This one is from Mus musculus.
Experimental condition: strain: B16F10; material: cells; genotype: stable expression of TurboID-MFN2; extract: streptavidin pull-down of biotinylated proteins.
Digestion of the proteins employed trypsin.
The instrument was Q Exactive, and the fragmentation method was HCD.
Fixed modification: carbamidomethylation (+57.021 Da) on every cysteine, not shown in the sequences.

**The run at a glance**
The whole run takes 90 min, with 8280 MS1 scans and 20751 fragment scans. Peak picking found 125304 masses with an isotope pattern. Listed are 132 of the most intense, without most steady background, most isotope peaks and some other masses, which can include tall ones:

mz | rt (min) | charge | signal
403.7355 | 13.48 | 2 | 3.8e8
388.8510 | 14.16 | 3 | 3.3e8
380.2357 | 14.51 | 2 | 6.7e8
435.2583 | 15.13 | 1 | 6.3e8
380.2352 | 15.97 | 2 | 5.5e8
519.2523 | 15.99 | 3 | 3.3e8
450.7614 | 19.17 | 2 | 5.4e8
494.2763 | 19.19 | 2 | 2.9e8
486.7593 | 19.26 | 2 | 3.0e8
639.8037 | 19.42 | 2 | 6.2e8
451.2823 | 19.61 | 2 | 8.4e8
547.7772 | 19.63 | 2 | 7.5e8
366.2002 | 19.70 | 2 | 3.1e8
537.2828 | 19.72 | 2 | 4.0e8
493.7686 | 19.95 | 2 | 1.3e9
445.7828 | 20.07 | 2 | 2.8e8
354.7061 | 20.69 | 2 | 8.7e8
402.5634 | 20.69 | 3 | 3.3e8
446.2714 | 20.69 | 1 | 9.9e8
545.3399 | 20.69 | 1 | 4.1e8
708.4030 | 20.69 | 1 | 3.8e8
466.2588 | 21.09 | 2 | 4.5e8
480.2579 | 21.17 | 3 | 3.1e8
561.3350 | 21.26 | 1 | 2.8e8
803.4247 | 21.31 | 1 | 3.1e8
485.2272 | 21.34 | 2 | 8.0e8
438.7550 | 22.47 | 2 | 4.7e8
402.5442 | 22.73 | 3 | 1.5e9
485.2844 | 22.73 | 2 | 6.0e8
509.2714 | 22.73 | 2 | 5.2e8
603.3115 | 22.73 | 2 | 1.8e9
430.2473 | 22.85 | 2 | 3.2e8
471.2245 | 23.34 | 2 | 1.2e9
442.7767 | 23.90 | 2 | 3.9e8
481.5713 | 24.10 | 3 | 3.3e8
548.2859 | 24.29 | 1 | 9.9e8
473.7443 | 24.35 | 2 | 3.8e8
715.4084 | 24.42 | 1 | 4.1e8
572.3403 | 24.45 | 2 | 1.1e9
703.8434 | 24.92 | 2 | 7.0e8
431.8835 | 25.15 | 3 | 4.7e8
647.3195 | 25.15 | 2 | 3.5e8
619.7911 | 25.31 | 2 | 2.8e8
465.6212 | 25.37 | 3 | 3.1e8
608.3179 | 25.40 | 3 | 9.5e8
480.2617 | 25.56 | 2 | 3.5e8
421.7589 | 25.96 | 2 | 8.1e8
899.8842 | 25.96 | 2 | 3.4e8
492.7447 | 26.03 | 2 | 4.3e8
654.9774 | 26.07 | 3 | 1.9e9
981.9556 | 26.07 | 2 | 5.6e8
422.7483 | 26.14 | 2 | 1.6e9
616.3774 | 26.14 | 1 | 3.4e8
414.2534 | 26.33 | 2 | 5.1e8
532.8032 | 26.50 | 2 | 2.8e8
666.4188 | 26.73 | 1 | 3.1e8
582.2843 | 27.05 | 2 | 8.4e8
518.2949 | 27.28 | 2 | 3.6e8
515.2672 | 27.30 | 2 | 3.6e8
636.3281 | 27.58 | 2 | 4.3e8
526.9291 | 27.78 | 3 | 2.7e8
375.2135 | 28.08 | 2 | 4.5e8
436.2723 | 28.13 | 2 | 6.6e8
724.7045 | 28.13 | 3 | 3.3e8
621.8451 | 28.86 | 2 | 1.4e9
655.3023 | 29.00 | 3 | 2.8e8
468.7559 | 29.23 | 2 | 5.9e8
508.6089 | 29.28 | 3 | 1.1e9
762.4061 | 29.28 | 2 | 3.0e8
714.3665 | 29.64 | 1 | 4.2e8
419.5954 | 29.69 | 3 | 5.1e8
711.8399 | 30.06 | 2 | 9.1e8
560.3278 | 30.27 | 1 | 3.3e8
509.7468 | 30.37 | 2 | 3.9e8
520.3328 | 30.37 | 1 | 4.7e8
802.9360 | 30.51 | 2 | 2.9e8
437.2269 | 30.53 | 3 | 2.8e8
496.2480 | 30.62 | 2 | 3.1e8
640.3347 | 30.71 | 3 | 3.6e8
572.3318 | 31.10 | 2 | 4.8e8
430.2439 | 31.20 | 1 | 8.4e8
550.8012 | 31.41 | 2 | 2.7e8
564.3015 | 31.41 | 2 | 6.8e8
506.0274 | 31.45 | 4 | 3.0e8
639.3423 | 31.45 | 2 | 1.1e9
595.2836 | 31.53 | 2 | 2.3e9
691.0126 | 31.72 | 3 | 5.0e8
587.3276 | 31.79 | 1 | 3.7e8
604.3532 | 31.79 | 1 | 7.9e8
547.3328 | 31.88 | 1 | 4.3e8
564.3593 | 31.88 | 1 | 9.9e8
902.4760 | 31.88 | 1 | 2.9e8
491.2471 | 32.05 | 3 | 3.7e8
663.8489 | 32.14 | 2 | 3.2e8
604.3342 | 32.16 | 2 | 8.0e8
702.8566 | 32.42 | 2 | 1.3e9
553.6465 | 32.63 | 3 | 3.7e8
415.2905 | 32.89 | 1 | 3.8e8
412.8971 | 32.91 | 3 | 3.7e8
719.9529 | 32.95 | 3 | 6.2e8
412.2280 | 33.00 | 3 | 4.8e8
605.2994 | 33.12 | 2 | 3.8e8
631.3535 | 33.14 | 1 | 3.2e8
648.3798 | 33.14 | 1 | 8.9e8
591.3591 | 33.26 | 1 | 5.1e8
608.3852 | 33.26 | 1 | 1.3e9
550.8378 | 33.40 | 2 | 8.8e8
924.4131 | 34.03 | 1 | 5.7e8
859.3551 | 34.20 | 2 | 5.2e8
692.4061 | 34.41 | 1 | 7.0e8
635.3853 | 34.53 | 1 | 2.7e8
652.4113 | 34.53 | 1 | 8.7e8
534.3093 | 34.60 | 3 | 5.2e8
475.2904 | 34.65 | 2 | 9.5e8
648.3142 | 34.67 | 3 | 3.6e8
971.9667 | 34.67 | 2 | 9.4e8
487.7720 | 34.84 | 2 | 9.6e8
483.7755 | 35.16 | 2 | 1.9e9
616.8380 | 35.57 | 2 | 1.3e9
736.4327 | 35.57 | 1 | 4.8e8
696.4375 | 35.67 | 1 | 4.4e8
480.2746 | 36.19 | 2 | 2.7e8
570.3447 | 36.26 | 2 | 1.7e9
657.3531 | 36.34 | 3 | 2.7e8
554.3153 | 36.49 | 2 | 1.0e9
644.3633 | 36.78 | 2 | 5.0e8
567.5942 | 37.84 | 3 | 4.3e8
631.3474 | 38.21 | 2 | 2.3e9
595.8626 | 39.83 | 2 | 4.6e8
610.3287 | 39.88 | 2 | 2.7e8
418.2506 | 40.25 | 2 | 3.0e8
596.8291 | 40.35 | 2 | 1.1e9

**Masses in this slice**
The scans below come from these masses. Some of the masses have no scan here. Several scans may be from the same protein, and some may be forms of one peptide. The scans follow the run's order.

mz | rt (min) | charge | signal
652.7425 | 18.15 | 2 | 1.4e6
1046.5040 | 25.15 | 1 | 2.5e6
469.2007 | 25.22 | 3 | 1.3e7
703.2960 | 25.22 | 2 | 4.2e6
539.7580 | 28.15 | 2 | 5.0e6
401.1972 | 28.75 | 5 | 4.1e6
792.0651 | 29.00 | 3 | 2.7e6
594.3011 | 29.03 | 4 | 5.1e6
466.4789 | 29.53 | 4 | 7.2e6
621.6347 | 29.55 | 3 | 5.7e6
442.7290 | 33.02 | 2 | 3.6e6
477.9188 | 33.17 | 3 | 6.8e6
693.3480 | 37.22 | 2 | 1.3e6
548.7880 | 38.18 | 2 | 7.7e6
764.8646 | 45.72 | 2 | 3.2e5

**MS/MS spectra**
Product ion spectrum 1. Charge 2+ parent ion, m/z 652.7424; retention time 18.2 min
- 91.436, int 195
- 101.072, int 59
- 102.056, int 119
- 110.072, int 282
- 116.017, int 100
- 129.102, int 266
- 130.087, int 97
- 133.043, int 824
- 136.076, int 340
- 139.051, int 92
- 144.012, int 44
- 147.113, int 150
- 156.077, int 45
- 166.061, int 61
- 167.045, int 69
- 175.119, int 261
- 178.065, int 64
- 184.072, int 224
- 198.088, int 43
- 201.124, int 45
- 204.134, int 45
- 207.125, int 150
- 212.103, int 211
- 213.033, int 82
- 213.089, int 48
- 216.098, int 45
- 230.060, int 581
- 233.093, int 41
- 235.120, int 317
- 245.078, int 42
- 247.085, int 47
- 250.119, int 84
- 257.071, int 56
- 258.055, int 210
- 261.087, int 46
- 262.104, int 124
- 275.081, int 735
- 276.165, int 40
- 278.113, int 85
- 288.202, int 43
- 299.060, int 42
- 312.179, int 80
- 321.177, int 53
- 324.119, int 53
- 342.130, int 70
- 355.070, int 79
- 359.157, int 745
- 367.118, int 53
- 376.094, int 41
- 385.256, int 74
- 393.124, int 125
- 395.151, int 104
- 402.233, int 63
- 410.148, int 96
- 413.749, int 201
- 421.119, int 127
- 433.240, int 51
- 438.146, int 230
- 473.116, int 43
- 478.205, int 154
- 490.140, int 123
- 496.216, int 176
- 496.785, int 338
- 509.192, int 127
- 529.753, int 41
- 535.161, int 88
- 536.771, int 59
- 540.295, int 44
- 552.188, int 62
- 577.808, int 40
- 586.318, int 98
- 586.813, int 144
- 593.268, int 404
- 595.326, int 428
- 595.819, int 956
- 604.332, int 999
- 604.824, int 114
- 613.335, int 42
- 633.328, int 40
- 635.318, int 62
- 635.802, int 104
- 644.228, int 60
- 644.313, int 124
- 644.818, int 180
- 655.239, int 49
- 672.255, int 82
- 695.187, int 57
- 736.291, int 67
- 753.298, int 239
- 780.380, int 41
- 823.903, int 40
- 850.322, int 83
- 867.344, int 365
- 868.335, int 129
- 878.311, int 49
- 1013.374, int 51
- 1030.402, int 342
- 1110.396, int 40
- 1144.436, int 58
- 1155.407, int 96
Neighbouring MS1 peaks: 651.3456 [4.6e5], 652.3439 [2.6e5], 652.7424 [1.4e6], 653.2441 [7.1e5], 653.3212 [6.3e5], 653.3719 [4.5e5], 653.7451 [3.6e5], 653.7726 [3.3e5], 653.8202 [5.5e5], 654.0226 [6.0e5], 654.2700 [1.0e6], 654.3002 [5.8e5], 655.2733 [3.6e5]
Putative peptide: CNYNCPHPNE - near certain
From: CCN family member 1 (Ccn1, P18406)
Explained peaks: 102.056 (E immonium); 110.072 (H immonium); 133.043 (a1); 136.076 (Y immonium); 245.078 (y2-NH3); 247.085 (a2); 257.071 (b2-H2O); 258.055 (b2-NH3); 262.104 (y2); 275.081 (b2); 342.130 (y3-NH3); 359.157 (y3); 395.151 (int CPH); 410.148 (a3); 421.119 (b3-NH3); 438.146 (b3); 478.205 (y4-H2O); 496.216 (y4); 509.192 (int NCPH); 535.161 (b4-NH3); 552.188 (b4); 593.268 (y5); 644.228 (parent-NH3 2+); 695.187 (b5-NH3); 753.298 (y6); 850.322 (y7-NH3); 867.344 (y7); 1013.374 (y8-NH3); 1030.402 (y8)

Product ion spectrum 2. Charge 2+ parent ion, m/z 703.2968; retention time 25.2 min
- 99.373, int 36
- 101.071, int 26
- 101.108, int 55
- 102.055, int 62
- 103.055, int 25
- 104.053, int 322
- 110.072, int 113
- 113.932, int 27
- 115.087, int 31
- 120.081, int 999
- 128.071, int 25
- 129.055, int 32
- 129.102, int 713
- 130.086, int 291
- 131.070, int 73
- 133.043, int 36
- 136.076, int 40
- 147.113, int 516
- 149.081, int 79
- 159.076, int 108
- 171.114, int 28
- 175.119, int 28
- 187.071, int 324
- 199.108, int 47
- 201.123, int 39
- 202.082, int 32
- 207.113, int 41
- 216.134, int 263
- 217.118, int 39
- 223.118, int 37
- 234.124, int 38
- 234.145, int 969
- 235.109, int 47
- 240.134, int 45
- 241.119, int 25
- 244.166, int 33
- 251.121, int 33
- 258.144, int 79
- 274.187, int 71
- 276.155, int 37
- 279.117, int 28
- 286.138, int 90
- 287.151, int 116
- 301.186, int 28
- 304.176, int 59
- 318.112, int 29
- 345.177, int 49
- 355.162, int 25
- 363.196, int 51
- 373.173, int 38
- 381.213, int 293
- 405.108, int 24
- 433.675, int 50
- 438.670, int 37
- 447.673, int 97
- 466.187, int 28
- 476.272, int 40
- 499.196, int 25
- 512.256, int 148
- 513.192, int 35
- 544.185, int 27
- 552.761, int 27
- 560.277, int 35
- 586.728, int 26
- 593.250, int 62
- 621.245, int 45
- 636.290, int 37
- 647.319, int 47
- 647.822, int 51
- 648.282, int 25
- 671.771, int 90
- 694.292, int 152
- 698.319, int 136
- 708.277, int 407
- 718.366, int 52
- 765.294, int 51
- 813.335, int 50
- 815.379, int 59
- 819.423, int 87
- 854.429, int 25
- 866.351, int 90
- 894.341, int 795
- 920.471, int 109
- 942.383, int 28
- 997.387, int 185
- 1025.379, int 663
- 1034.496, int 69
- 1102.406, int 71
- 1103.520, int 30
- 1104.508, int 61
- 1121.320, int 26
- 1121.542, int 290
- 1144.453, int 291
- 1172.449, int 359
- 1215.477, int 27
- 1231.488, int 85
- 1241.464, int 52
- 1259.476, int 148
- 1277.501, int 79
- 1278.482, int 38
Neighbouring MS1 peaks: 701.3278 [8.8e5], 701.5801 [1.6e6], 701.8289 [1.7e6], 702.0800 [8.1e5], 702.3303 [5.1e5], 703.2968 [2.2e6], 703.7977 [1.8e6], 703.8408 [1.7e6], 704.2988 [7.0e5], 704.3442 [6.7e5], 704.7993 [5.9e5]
Putative peptide: FRCEDGEMFSK - near certain
From: CCN family member 1 (Ccn1, P18406)
Explained peaks: 101.108 (K immonium); 102.055 (E immonium); 104.053 (M immonium); 120.081 (F immonium); 129.102 (y1-H2O); 130.086 (y1-NH3); 133.043 (C(cam) immonium); 147.113 (y1); 207.113 (int FS-CO); 216.134 (y2-H2O); 217.118 (y2-NH3); 234.145 (y2); 235.109 (int FS); 251.121 (int MF-CO); 279.117 (int MF); 287.151 (b2-NH3); 304.176 (b2); 318.112 (int GEM); 381.213 (y3); 405.108 (int CED); 438.670 (b7-H2O 2+); 447.673 (b7 2+); 512.256 (y4); 513.192 (b8 2+); 586.728 (b9 2+); 593.250 (b4); 621.245 (b10-H2O 2+); 694.292 (parent-H2O 2+); 698.319 (y6); 708.277 (b5); 765.294 (b6); 813.335 (y7); 866.351 (a7); 894.341 (b7); 942.383 (y8); 997.387 (a8); 1025.379 (b8); 1102.406 (y9); 1144.453 (a9); 1172.449 (b9); 1231.488 (a10); 1241.464 (b10-H2O); 1259.476 (b10)
Likely also present: DAVSNTTNQLESK (2+), giving 187.071 (b2); 286.138 (b3); 373.173 (b4); 476.272 (y4); 819.423 (y7); 920.471 (y8); 1121.542 (y10)

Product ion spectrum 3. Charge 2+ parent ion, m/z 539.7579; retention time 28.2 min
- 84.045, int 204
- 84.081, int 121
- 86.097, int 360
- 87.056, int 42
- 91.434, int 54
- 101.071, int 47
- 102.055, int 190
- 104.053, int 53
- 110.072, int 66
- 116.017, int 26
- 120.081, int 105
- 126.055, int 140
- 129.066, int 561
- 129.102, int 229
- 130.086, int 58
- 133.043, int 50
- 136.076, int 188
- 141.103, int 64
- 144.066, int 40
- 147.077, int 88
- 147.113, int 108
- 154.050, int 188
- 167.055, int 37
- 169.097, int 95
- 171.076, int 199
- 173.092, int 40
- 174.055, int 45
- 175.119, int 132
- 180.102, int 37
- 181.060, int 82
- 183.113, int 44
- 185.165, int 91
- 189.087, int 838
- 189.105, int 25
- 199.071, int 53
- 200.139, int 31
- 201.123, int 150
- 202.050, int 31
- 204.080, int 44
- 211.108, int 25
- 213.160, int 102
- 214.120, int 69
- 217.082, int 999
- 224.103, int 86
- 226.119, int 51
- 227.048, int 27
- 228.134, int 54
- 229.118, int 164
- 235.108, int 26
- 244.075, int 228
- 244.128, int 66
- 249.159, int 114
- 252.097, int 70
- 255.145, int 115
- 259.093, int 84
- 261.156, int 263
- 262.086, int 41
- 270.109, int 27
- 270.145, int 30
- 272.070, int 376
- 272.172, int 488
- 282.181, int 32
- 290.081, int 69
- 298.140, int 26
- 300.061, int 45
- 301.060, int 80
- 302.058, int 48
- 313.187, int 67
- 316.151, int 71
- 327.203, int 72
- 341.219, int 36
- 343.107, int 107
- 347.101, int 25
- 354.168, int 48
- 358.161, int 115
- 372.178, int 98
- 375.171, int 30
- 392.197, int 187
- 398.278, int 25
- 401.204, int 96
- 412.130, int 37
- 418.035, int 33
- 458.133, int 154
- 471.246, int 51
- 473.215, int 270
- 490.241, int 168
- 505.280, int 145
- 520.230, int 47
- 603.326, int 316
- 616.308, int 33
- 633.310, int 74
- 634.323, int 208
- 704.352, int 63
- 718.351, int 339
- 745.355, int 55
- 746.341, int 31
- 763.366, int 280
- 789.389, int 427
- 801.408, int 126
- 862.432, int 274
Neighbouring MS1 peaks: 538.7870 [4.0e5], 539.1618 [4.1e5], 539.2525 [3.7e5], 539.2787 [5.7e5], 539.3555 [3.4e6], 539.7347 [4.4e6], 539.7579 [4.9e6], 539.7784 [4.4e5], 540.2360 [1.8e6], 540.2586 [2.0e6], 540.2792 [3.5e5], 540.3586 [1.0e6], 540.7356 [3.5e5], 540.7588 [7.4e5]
Putative peptide: SEVEELMNK - near certain
From: Rho GTPase-activating protein 10 (Arhgap10, Q6Y5D8)
Explained peaks: 84.045 (E-H2O immonium); 84.081 (K-NH3 immonium); 86.097 (L/I immonium); 87.056 (N immonium); 102.055 (E immonium); 104.053 (M immonium); 129.102 (y1-H2O); 130.086 (y1-NH3); 147.113 (y1); 189.087 (a2); 199.071 (b2-H2O); 217.082 (b2); 244.128 (y2-NH3); 261.156 (y2); 298.140 (b3-H2O); 316.151 (b3); 354.168 (int EEL-H2O); 358.161 (int EVE); 372.178 (int EEL); 375.171 (y3-NH3); 392.197 (y3); 471.246 (int VEEL); 505.280 (y4); 616.308 (y5-H2O); 634.323 (y5); 745.355 (y6-H2O); 746.341 (y6-NH3); 763.366 (y6); 862.432 (y7)

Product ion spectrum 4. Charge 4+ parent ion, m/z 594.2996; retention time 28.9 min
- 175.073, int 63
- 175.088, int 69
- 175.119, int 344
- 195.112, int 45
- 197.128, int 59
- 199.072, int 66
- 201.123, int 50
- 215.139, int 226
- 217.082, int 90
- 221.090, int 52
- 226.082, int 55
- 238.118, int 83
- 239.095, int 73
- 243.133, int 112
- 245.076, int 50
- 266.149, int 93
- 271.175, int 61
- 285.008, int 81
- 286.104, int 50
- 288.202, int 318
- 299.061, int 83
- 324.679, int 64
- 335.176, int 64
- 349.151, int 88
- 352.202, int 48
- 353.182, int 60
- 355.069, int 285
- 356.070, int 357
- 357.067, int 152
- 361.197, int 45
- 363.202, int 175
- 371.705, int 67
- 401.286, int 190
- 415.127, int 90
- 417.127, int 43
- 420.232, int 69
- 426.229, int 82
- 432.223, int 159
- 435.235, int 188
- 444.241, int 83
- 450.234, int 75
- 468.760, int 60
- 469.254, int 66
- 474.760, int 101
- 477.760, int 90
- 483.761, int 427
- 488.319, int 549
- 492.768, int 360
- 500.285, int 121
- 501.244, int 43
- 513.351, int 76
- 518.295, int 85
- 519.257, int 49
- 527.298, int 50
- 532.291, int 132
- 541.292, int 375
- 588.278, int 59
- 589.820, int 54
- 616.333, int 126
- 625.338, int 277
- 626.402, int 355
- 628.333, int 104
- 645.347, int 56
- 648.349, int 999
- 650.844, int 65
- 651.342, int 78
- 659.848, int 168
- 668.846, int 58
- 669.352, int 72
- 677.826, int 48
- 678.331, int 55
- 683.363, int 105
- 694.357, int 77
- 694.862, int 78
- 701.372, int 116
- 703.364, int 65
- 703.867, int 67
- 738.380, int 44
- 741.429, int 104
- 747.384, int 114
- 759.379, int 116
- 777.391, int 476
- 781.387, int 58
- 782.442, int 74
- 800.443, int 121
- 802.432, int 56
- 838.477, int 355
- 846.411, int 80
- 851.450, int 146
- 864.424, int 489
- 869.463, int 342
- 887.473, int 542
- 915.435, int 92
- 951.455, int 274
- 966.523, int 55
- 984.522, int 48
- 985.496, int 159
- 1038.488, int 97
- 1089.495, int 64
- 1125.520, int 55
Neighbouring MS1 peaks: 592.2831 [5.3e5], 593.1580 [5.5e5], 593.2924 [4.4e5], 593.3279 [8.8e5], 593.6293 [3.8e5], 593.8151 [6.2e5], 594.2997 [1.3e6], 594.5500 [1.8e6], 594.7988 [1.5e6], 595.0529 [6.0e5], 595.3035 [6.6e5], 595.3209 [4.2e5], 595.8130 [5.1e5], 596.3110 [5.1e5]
Putative peptide: ELLAHHVSPPPASSSSECSLIR - near certain
From: General transcription factor IIH subunit 2 (Gtf2h2, Q9JIB4)
Explained peaks: 175.073 (int SS); 175.119 (y1); 195.112 (int PP); 199.072 (int SE-H2O); 201.123 (int SL); 215.139 (a2); 217.082 (int SE); 243.133 (b2); 266.149 (int PPA); 271.175 (y2-NH3); 288.202 (y2); 324.679 (y5 2+); 353.182 (int PPAS); 361.197 (b10 3+); 363.202 (int PPPA); 401.286 (y3); 435.235 (b8-H2O 2+); 444.241 (b8 2+); 450.234 (int PPPAS); 483.761 (b9-H2O 2+); 488.319 (y4); 492.768 (b9 2+); 532.291 (b10-H2O 2+); 541.292 (b10 2+); 589.820 (b11 2+); 616.333 (b12-H2O 2+); 625.338 (b12 2+); 648.349 (y5); 659.848 (b13-H2O 2+); 683.363 (b6-H2O); 701.372 (b6); 703.364 (b14-H2O 2+); 703.867 (b14-H2O 2+ M+1); 759.379 (y6-H2O); 777.391 (y6); 800.443 (b7); 846.411 (y7-H2O); 864.424 (y7); 869.463 (b8-H2O); 887.473 (b8); 951.455 (y8); 966.523 (b9-H2O); 984.522 (b9); 1038.488 (y9); 1125.520 (y10)

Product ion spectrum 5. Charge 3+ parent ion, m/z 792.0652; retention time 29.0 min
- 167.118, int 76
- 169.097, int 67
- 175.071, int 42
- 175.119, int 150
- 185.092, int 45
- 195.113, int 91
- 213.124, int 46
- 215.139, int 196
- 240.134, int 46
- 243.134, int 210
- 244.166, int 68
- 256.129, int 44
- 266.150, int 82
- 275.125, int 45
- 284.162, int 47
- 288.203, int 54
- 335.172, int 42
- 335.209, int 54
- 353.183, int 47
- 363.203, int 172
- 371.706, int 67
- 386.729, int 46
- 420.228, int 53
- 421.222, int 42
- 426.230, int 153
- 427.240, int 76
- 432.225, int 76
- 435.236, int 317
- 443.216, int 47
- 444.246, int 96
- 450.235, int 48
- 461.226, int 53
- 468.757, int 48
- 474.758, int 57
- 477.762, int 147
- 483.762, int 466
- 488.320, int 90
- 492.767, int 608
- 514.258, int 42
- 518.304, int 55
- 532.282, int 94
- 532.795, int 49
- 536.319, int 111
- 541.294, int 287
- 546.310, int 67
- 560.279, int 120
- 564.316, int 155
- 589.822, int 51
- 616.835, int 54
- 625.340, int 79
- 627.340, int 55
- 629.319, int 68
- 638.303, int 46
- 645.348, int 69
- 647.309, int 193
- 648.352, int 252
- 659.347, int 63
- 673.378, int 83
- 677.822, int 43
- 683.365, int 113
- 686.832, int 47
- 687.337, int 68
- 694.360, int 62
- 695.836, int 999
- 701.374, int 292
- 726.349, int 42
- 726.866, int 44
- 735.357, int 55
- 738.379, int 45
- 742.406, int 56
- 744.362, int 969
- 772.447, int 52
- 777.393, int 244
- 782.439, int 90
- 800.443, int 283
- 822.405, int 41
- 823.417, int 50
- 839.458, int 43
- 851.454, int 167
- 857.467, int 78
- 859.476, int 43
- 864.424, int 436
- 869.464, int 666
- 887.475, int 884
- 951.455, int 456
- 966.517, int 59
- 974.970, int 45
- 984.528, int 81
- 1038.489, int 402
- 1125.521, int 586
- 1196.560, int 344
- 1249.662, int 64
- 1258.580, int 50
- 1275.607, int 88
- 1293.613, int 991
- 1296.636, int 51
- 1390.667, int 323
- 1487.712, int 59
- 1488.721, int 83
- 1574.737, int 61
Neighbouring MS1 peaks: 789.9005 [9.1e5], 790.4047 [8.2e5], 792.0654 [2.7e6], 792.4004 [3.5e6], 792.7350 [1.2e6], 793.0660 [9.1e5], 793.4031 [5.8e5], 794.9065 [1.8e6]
Same neutral mass as scan 4, in a different charge state and at about the same time. Recurring here: scan 4's y2, y4, y5, y6, y7, y8, y9 and y10.
Putative peptide: ELLAHHVSPPPASSSSECSLIR - near certain
From: General transcription factor IIH subunit 2 (Gtf2h2, Q9JIB4)
Explained peaks: 167.118 (int PP-CO); 169.097 (int PA); 175.071 (int SS); 175.119 (y1); 185.092 (int SP); 195.113 (int PP); 215.139 (a2); 243.134 (b2); 256.129 (int PAS); 266.150 (int PPA); 275.125 (int HH); 284.162 (int VSP); 288.203 (y2); 353.183 (int PPAS); 363.203 (int PPPA); 421.222 (int HVSP); 435.236 (b8-H2O 2+); 444.246 (b8 2+); 450.235 (int PPPAS); 461.226 (int HHVS); 483.762 (b9-H2O 2+); 488.320 (y4); 492.767 (b9 2+); 536.319 (a5); 541.294 (b10 2+); 546.310 (b5-H2O); 564.316 (b5); 589.822 (b11 2+); 625.340 (b12 2+); 638.303 (y12-H2O 2+); 647.309 (y12 2+); 648.352 (y5); 673.378 (a6); 683.365 (b6-H2O); 686.832 (y13-H2O 2+); 687.337 (y13-H2O 2+ M+1); 695.836 (y13 2+); 701.374 (b6); 735.357 (y14-H2O 2+); 744.362 (y14 2+); 772.447 (a7); 777.393 (y6); 782.439 (b7-H2O); 800.443 (b7); 859.476 (a8); 864.424 (y7); 869.464 (b8-H2O); 887.475 (b8); 951.455 (y8); 966.517 (b9-H2O); 984.528 (b9); 1038.489 (y9); 1125.521 (y10); 1196.560 (y11); 1249.662 (b12); 1275.607 (y12-H2O); 1293.613 (y12); 1390.667 (y13); 1487.712 (y14); 1488.721 (y14 M+1); 1574.737 (y15)

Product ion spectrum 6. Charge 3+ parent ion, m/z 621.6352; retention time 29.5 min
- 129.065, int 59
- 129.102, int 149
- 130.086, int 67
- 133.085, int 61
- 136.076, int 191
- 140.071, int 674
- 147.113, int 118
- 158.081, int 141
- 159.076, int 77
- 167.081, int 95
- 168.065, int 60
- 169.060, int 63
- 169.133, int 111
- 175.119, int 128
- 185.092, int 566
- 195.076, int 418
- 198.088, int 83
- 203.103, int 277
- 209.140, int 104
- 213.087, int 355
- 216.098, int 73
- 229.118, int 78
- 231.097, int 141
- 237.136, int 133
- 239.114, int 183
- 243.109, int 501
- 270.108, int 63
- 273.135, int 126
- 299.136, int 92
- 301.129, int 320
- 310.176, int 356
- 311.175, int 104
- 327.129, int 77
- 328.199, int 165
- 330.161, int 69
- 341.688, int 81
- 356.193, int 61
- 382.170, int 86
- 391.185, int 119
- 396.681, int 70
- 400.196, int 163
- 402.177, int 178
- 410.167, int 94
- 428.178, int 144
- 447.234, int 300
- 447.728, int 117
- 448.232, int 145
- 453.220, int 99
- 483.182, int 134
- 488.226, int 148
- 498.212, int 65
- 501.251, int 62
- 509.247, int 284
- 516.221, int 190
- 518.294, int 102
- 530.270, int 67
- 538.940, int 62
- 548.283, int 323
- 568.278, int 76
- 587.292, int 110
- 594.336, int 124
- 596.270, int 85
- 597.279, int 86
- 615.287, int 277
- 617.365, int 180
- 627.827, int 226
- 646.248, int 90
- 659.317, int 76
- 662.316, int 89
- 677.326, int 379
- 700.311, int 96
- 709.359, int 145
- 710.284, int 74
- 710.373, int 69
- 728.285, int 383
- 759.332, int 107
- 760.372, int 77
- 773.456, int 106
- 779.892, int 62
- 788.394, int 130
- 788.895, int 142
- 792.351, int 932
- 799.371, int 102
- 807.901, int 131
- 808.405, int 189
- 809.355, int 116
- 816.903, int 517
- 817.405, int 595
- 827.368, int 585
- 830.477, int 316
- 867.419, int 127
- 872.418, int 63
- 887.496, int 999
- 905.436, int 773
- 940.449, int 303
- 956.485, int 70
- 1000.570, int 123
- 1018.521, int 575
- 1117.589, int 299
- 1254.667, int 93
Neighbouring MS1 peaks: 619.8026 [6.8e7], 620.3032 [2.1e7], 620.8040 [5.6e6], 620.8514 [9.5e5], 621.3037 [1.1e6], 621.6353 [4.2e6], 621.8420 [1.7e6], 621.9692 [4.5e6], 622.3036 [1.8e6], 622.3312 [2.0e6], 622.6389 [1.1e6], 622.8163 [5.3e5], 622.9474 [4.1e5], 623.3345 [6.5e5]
Putative peptide: ETGGTYHVILDETHYK - near certain
From: General transcription factor IIH subunit 2 (Gtf2h2, Q9JIB4)
Explained peaks: 129.102 (y1-H2O); 130.086 (y1-NH3); 136.076 (Y immonium); 147.113 (y1); 159.076 (int TG); 198.088 (int TGG-H2O); 203.103 (a2); 209.140 (int HV-CO); 213.087 (b2-H2O); 216.098 (int TGG); 229.118 (int LD); 231.097 (b2); 237.136 (int HV); 239.114 (int TH); 270.108 (b3-H2O); 273.135 (int YH-CO); 301.129 (int YH); 310.176 (y2); 327.129 (b4-H2O); 330.161 (y5-H2O 2+); 396.681 (y6 2+); 400.196 (int YHV); 402.177 (int TYH); 428.178 (b5-H2O); 447.234 (y3); 453.220 (y7 2+); 483.182 (int DETH); 501.251 (y8-NH3 2+); 530.270 (y4-H2O); 548.283 (y4); 627.827 (y10 2+); 659.317 (y5-H2O); 677.326 (y5); 709.359 (y11 2+); 788.394 (y13 2+); 788.895 (y13 2+ M+1); 792.351 (y6); 807.901 (y14-H2O 2+); 808.405 (y14-H2O 2+ M+1); 816.903 (y14 2+); 817.405 (y14 2+ M+1); 827.368 (b8-H2O); 905.436 (y7); 940.449 (b9-H2O); 1018.521 (y8); 1117.589 (y9)
Likely also present: AGNLGGGVVTIER (2+), giving 129.065 (b2); 175.119 (y1); 243.109 (b3); 356.193 (b4); 518.294 (y4); 617.365 (y5); 773.456 (y7); 830.477 (y8); 887.496 (y9)

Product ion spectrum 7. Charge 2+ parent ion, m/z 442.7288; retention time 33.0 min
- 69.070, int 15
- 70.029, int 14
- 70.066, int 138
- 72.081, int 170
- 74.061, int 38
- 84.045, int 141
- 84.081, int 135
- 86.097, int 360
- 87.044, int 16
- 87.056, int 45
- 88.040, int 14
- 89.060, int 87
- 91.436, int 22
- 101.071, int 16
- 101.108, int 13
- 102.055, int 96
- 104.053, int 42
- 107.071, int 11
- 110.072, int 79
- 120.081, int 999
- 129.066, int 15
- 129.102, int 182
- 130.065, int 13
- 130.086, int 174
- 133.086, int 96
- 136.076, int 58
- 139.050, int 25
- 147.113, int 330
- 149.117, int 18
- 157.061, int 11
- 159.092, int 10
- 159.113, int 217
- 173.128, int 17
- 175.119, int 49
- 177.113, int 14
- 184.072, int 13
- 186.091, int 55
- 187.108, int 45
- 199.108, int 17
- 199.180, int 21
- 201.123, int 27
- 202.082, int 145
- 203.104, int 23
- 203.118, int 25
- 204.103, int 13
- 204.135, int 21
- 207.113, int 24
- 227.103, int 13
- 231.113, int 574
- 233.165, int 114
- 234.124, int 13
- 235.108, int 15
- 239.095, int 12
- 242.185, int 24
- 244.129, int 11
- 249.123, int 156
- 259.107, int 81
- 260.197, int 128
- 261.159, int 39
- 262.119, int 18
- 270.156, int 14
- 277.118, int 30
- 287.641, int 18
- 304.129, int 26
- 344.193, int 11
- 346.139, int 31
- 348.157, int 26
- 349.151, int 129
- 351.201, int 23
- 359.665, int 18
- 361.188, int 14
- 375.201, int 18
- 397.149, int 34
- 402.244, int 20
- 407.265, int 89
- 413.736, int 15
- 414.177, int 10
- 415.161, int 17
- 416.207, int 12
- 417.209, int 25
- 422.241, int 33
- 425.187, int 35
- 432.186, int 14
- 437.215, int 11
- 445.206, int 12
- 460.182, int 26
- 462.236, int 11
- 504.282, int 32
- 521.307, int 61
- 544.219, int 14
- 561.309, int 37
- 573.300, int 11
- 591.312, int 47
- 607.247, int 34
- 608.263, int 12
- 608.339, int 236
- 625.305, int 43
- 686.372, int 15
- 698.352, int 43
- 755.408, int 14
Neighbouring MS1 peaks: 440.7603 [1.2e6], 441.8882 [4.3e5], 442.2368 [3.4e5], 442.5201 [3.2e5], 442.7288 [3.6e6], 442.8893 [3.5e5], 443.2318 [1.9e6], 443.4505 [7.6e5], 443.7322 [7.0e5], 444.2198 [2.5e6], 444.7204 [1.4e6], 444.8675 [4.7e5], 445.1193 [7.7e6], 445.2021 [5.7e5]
Putative peptide: EFSNFLK - near certain
From: Rho GTPase-activating protein 10 (Arhgap10, Q6Y5D8)
Explained peaks: 84.045 (E-H2O immonium); 84.081 (K-NH3 immonium); 86.097 (L/I immonium); 87.056 (N immonium); 101.108 (K immonium); 102.055 (a1); 120.081 (F immonium); 129.102 (y1-H2O); 130.086 (y1-NH3); 147.113 (y1); 184.072 (int SN-H2O); 202.082 (int SN); 207.113 (int FS-CO); 234.124 (int NF-CO); 235.108 (int FS); 242.185 (y2-H2O); 249.123 (a2); 259.107 (b2-H2O); 260.197 (y2); 261.159 (y4 2+); 262.119 (int NF); 277.118 (b2); 346.139 (b3-H2O); 349.151 (int FSN); 375.201 (int NFL); 407.265 (y3); 460.182 (b4-H2O); 462.236 (int SNFL); 504.282 (y4-NH3); 521.307 (y4); 591.312 (y5-NH3); 607.247 (b5-H2O); 608.339 (y5); 755.408 (y6)

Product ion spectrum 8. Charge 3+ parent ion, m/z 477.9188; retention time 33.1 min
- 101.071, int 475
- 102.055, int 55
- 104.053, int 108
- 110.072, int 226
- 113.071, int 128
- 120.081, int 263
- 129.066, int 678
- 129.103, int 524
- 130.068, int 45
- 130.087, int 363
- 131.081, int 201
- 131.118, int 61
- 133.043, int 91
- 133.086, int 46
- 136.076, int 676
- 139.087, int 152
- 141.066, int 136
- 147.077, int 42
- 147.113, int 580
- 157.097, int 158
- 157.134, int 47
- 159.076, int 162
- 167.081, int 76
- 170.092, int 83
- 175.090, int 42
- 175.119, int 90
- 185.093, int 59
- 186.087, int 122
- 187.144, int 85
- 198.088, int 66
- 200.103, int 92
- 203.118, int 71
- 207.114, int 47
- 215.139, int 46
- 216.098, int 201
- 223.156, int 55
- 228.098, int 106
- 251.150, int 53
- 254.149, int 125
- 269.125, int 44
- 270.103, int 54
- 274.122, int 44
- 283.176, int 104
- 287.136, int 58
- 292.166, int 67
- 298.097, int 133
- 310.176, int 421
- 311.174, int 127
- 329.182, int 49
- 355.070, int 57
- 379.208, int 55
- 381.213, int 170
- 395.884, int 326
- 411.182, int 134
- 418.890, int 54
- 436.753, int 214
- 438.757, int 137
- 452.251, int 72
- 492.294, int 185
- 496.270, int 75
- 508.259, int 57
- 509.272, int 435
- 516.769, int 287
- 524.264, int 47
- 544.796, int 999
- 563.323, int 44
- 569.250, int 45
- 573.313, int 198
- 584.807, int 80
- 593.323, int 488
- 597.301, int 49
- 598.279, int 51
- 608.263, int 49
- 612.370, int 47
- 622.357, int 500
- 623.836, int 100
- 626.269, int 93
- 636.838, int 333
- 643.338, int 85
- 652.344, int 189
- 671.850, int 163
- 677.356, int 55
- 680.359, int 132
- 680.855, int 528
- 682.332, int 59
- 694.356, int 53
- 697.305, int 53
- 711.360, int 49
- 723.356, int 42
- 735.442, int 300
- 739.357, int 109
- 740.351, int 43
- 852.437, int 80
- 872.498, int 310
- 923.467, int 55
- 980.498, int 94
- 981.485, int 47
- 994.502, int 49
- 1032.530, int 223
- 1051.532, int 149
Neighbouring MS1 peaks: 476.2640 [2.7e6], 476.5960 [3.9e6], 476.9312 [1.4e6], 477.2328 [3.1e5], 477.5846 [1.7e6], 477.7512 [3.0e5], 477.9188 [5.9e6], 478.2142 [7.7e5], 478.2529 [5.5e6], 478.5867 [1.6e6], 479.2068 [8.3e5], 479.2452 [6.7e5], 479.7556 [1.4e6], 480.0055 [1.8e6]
Putative peptide: AGGTLCHILGAAYK - near certain
From: SWI/SNF complex subunit SMARCC1 (Smarcc1, P97496)
Explained peaks: 101.071 (a2); 110.072 (H immonium); 129.066 (b2); 129.103 (y1-H2O); 130.068 (b2 M+1); 130.087 (y1-NH3); 131.081 (int GT-CO); 133.043 (C(cam) immonium); 136.076 (Y immonium); 141.066 (int GT-H2O); 147.077 (y2-NH3 2+); 147.113 (y1); 159.076 (int GT); 186.087 (b3); 187.144 (int TL-CO); 198.088 (int GGT-H2O); 200.103 (int GAA); 215.139 (int TL); 216.098 (int GGT); 223.156 (int HI-CO); 251.150 (int HI); 269.125 (b4-H2O); 270.103 (int CH-CO); 274.122 (int LC); 287.136 (b4); 292.166 (y2-H2O); 298.097 (int CH); 310.176 (y2); 329.182 (int GGTL); 381.213 (y3); 411.182 (int LCH); 436.753 (y8 2+); 452.251 (y4); 508.259 (y9-NH3 2+); 509.272 (y5); 516.769 (y9 2+); 524.264 (int LCHI); 573.313 (y10 2+); 622.357 (y6); 623.836 (y11 2+); 643.338 (y12-H2O 2+); 652.344 (y12 2+); 671.850 (y13-H2O 2+); 680.855 (y13 2+); 697.305 (b7); 735.442 (y7); 872.498 (y8); 980.498 (b10); 1032.530 (y9); 1051.532 (b11)

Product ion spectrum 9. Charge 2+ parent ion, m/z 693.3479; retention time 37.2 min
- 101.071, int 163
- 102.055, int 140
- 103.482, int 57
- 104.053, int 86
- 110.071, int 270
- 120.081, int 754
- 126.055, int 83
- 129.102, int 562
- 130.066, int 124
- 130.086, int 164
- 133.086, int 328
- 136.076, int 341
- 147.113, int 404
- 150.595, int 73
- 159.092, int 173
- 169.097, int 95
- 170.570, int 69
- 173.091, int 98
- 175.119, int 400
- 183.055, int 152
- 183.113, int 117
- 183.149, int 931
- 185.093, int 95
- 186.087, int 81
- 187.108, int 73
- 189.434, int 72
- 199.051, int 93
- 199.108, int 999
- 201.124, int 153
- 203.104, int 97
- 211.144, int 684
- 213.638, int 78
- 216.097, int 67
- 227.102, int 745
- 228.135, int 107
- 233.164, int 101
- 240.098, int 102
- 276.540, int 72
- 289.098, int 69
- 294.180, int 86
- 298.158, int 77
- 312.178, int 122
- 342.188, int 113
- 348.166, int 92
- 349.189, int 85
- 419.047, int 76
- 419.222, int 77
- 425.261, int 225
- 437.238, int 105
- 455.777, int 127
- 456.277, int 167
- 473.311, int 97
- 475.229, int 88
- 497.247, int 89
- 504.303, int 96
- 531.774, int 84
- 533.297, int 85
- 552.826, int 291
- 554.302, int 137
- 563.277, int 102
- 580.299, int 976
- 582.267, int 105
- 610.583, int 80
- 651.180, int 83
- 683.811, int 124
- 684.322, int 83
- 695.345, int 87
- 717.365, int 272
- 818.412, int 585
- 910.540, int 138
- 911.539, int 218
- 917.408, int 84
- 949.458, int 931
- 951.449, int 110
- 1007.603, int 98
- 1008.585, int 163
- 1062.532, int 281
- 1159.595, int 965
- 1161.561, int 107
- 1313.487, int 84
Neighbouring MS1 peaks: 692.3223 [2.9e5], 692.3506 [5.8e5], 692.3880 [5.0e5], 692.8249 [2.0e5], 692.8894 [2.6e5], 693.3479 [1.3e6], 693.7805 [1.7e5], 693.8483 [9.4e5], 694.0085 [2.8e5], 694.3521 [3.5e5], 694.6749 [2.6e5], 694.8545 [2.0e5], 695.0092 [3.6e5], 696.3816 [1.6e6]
Putative peptide: PEPLMTYELHR - near certain
From: Rho GTPase-activating protein 10 (Arhgap10, Q6Y5D8)
Explained peaks: 102.055 (E immonium); 104.053 (M immonium); 110.071 (H immonium); 136.076 (Y immonium); 175.119 (y1); 183.149 (int PL-CO); 199.108 (a2); 211.144 (int PL); 227.102 (b2); 312.178 (y2); 419.222 (b4-H2O); 425.261 (y3); 437.238 (b4); 475.229 (y7 2+); 531.774 (y8 2+); 554.302 (y4); 580.299 (y9 2+); 717.365 (y5); 818.412 (y6); 949.458 (y7); 1062.532 (y8); 1159.595 (y9)

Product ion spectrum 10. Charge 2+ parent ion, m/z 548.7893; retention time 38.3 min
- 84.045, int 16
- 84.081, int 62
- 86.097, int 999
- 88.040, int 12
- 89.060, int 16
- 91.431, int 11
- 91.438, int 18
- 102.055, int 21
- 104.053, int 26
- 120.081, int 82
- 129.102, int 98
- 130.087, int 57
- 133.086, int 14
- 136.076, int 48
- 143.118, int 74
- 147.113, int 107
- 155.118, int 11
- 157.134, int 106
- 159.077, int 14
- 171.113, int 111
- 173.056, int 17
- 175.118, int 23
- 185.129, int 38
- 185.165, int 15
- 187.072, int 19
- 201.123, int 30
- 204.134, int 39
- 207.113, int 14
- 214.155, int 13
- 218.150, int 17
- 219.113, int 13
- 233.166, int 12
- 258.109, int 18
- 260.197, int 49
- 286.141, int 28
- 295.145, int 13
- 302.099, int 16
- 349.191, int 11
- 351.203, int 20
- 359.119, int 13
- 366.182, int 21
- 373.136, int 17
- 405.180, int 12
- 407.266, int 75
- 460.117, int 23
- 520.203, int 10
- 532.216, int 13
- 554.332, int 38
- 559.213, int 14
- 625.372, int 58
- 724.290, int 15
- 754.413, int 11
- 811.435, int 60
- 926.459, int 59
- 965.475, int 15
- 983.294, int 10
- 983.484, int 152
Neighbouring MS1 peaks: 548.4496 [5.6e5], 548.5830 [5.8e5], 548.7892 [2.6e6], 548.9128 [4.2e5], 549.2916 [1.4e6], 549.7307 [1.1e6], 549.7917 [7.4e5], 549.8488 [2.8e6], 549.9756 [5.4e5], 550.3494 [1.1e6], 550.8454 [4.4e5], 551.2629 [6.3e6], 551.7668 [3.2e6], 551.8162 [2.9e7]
Putative peptide: LGDGEAFFLK - near certain
From: Rho GTPase-activating protein 10 (Arhgap10, Q6Y5D8)
Explained peaks: 84.045 (E-H2O immonium); 84.081 (K-NH3 immonium); 86.097 (L/I immonium); 88.040 (D immonium); 102.055 (E immonium); 120.081 (F immonium); 129.102 (y1-H2O); 130.087 (y1-NH3); 143.118 (a2); 147.113 (y1); 159.077 (int GE-CO); 171.113 (b2); 173.056 (int GD); 187.072 (int GE); 219.113 (int AF); 258.109 (int GEA); 260.197 (y2); 286.141 (b3); 295.145 (int FF); 302.099 (int DGE); 359.119 (int GDGE); 366.182 (int AFF); 373.136 (int DGEA); 405.180 (int GEAF); 407.266 (y3); 554.332 (y4); 625.372 (y5); 754.413 (y6); 811.435 (y7); 926.459 (y8); 965.475 (y9-H2O); 983.484 (y9)

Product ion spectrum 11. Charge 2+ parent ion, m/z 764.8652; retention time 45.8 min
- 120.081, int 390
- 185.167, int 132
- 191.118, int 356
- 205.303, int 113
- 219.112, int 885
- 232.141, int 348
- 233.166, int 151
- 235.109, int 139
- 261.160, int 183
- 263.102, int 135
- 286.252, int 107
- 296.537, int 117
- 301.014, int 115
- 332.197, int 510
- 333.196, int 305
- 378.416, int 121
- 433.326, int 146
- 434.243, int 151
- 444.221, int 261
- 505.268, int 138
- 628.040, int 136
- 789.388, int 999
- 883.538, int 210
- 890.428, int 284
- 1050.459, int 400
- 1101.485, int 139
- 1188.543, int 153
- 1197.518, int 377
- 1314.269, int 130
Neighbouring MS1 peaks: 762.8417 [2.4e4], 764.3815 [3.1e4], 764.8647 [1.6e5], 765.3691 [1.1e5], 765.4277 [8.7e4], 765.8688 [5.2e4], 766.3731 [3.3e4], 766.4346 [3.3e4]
Putative peptide: AFLFCTPFTPDGR - near certain
From: Dedicator of cytokinesis protein 6 (Dock6, Q8VDR9)
Explained peaks: 120.081 (F immonium); 191.118 (a2); 219.112 (b2); 232.141 (y2); 233.166 (int FL-CO); 261.160 (int FL); 332.197 (b3); 444.221 (y4); 789.388 (y7); 890.428 (y8); 1050.459 (y9); 1197.518 (y10)

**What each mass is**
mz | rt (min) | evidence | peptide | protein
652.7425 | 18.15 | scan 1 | CNYNCPHPNE | Ccn1
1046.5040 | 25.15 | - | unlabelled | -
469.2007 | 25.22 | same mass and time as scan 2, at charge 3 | FRCEDGEMFSK | Ccn1
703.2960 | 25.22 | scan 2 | FRCEDGEMFSK | Ccn1
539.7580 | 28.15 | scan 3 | SEVEELMNK | Arhgap10
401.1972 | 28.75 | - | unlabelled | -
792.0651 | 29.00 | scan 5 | ELLAHHVSPPPASSSSECSLIR | Gtf2h2
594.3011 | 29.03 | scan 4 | ELLAHHVSPPPASSSSECSLIR | Gtf2h2
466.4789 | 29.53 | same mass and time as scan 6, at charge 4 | ETGGTYHVILDETHYK | Gtf2h2
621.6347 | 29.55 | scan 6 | ETGGTYHVILDETHYK | Gtf2h2
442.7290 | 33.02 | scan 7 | EFSNFLK | Arhgap10
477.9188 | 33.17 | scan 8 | AGGTLCHILGAAYK | Smarcc1
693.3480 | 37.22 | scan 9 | PEPLMTYELHR | Arhgap10
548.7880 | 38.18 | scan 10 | LGDGEAFFLK | Arhgap10
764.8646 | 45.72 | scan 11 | AFLFCTPFTPDGR | Dock6

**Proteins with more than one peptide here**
- Scans 1 and 2: 2 peptides of CCN family member 1 (Ccn1, P18406). These scans cover residues 333-343 and 353-362 of its 379 residues.
- Scans 3, 7, 9 and 10: 4 peptides of Rho GTPase-activating protein 10 (Arhgap10, Q6Y5D8). These scans cover residues 89-95, 244-252, 313-322 and 467-477 of its 786 residues.
- Scans 4, 5 and 6: 2 peptides of General transcription factor IIH subunit 2 (Gtf2h2, Q9JIB4). These scans cover residues 214-251 of its 396 residues.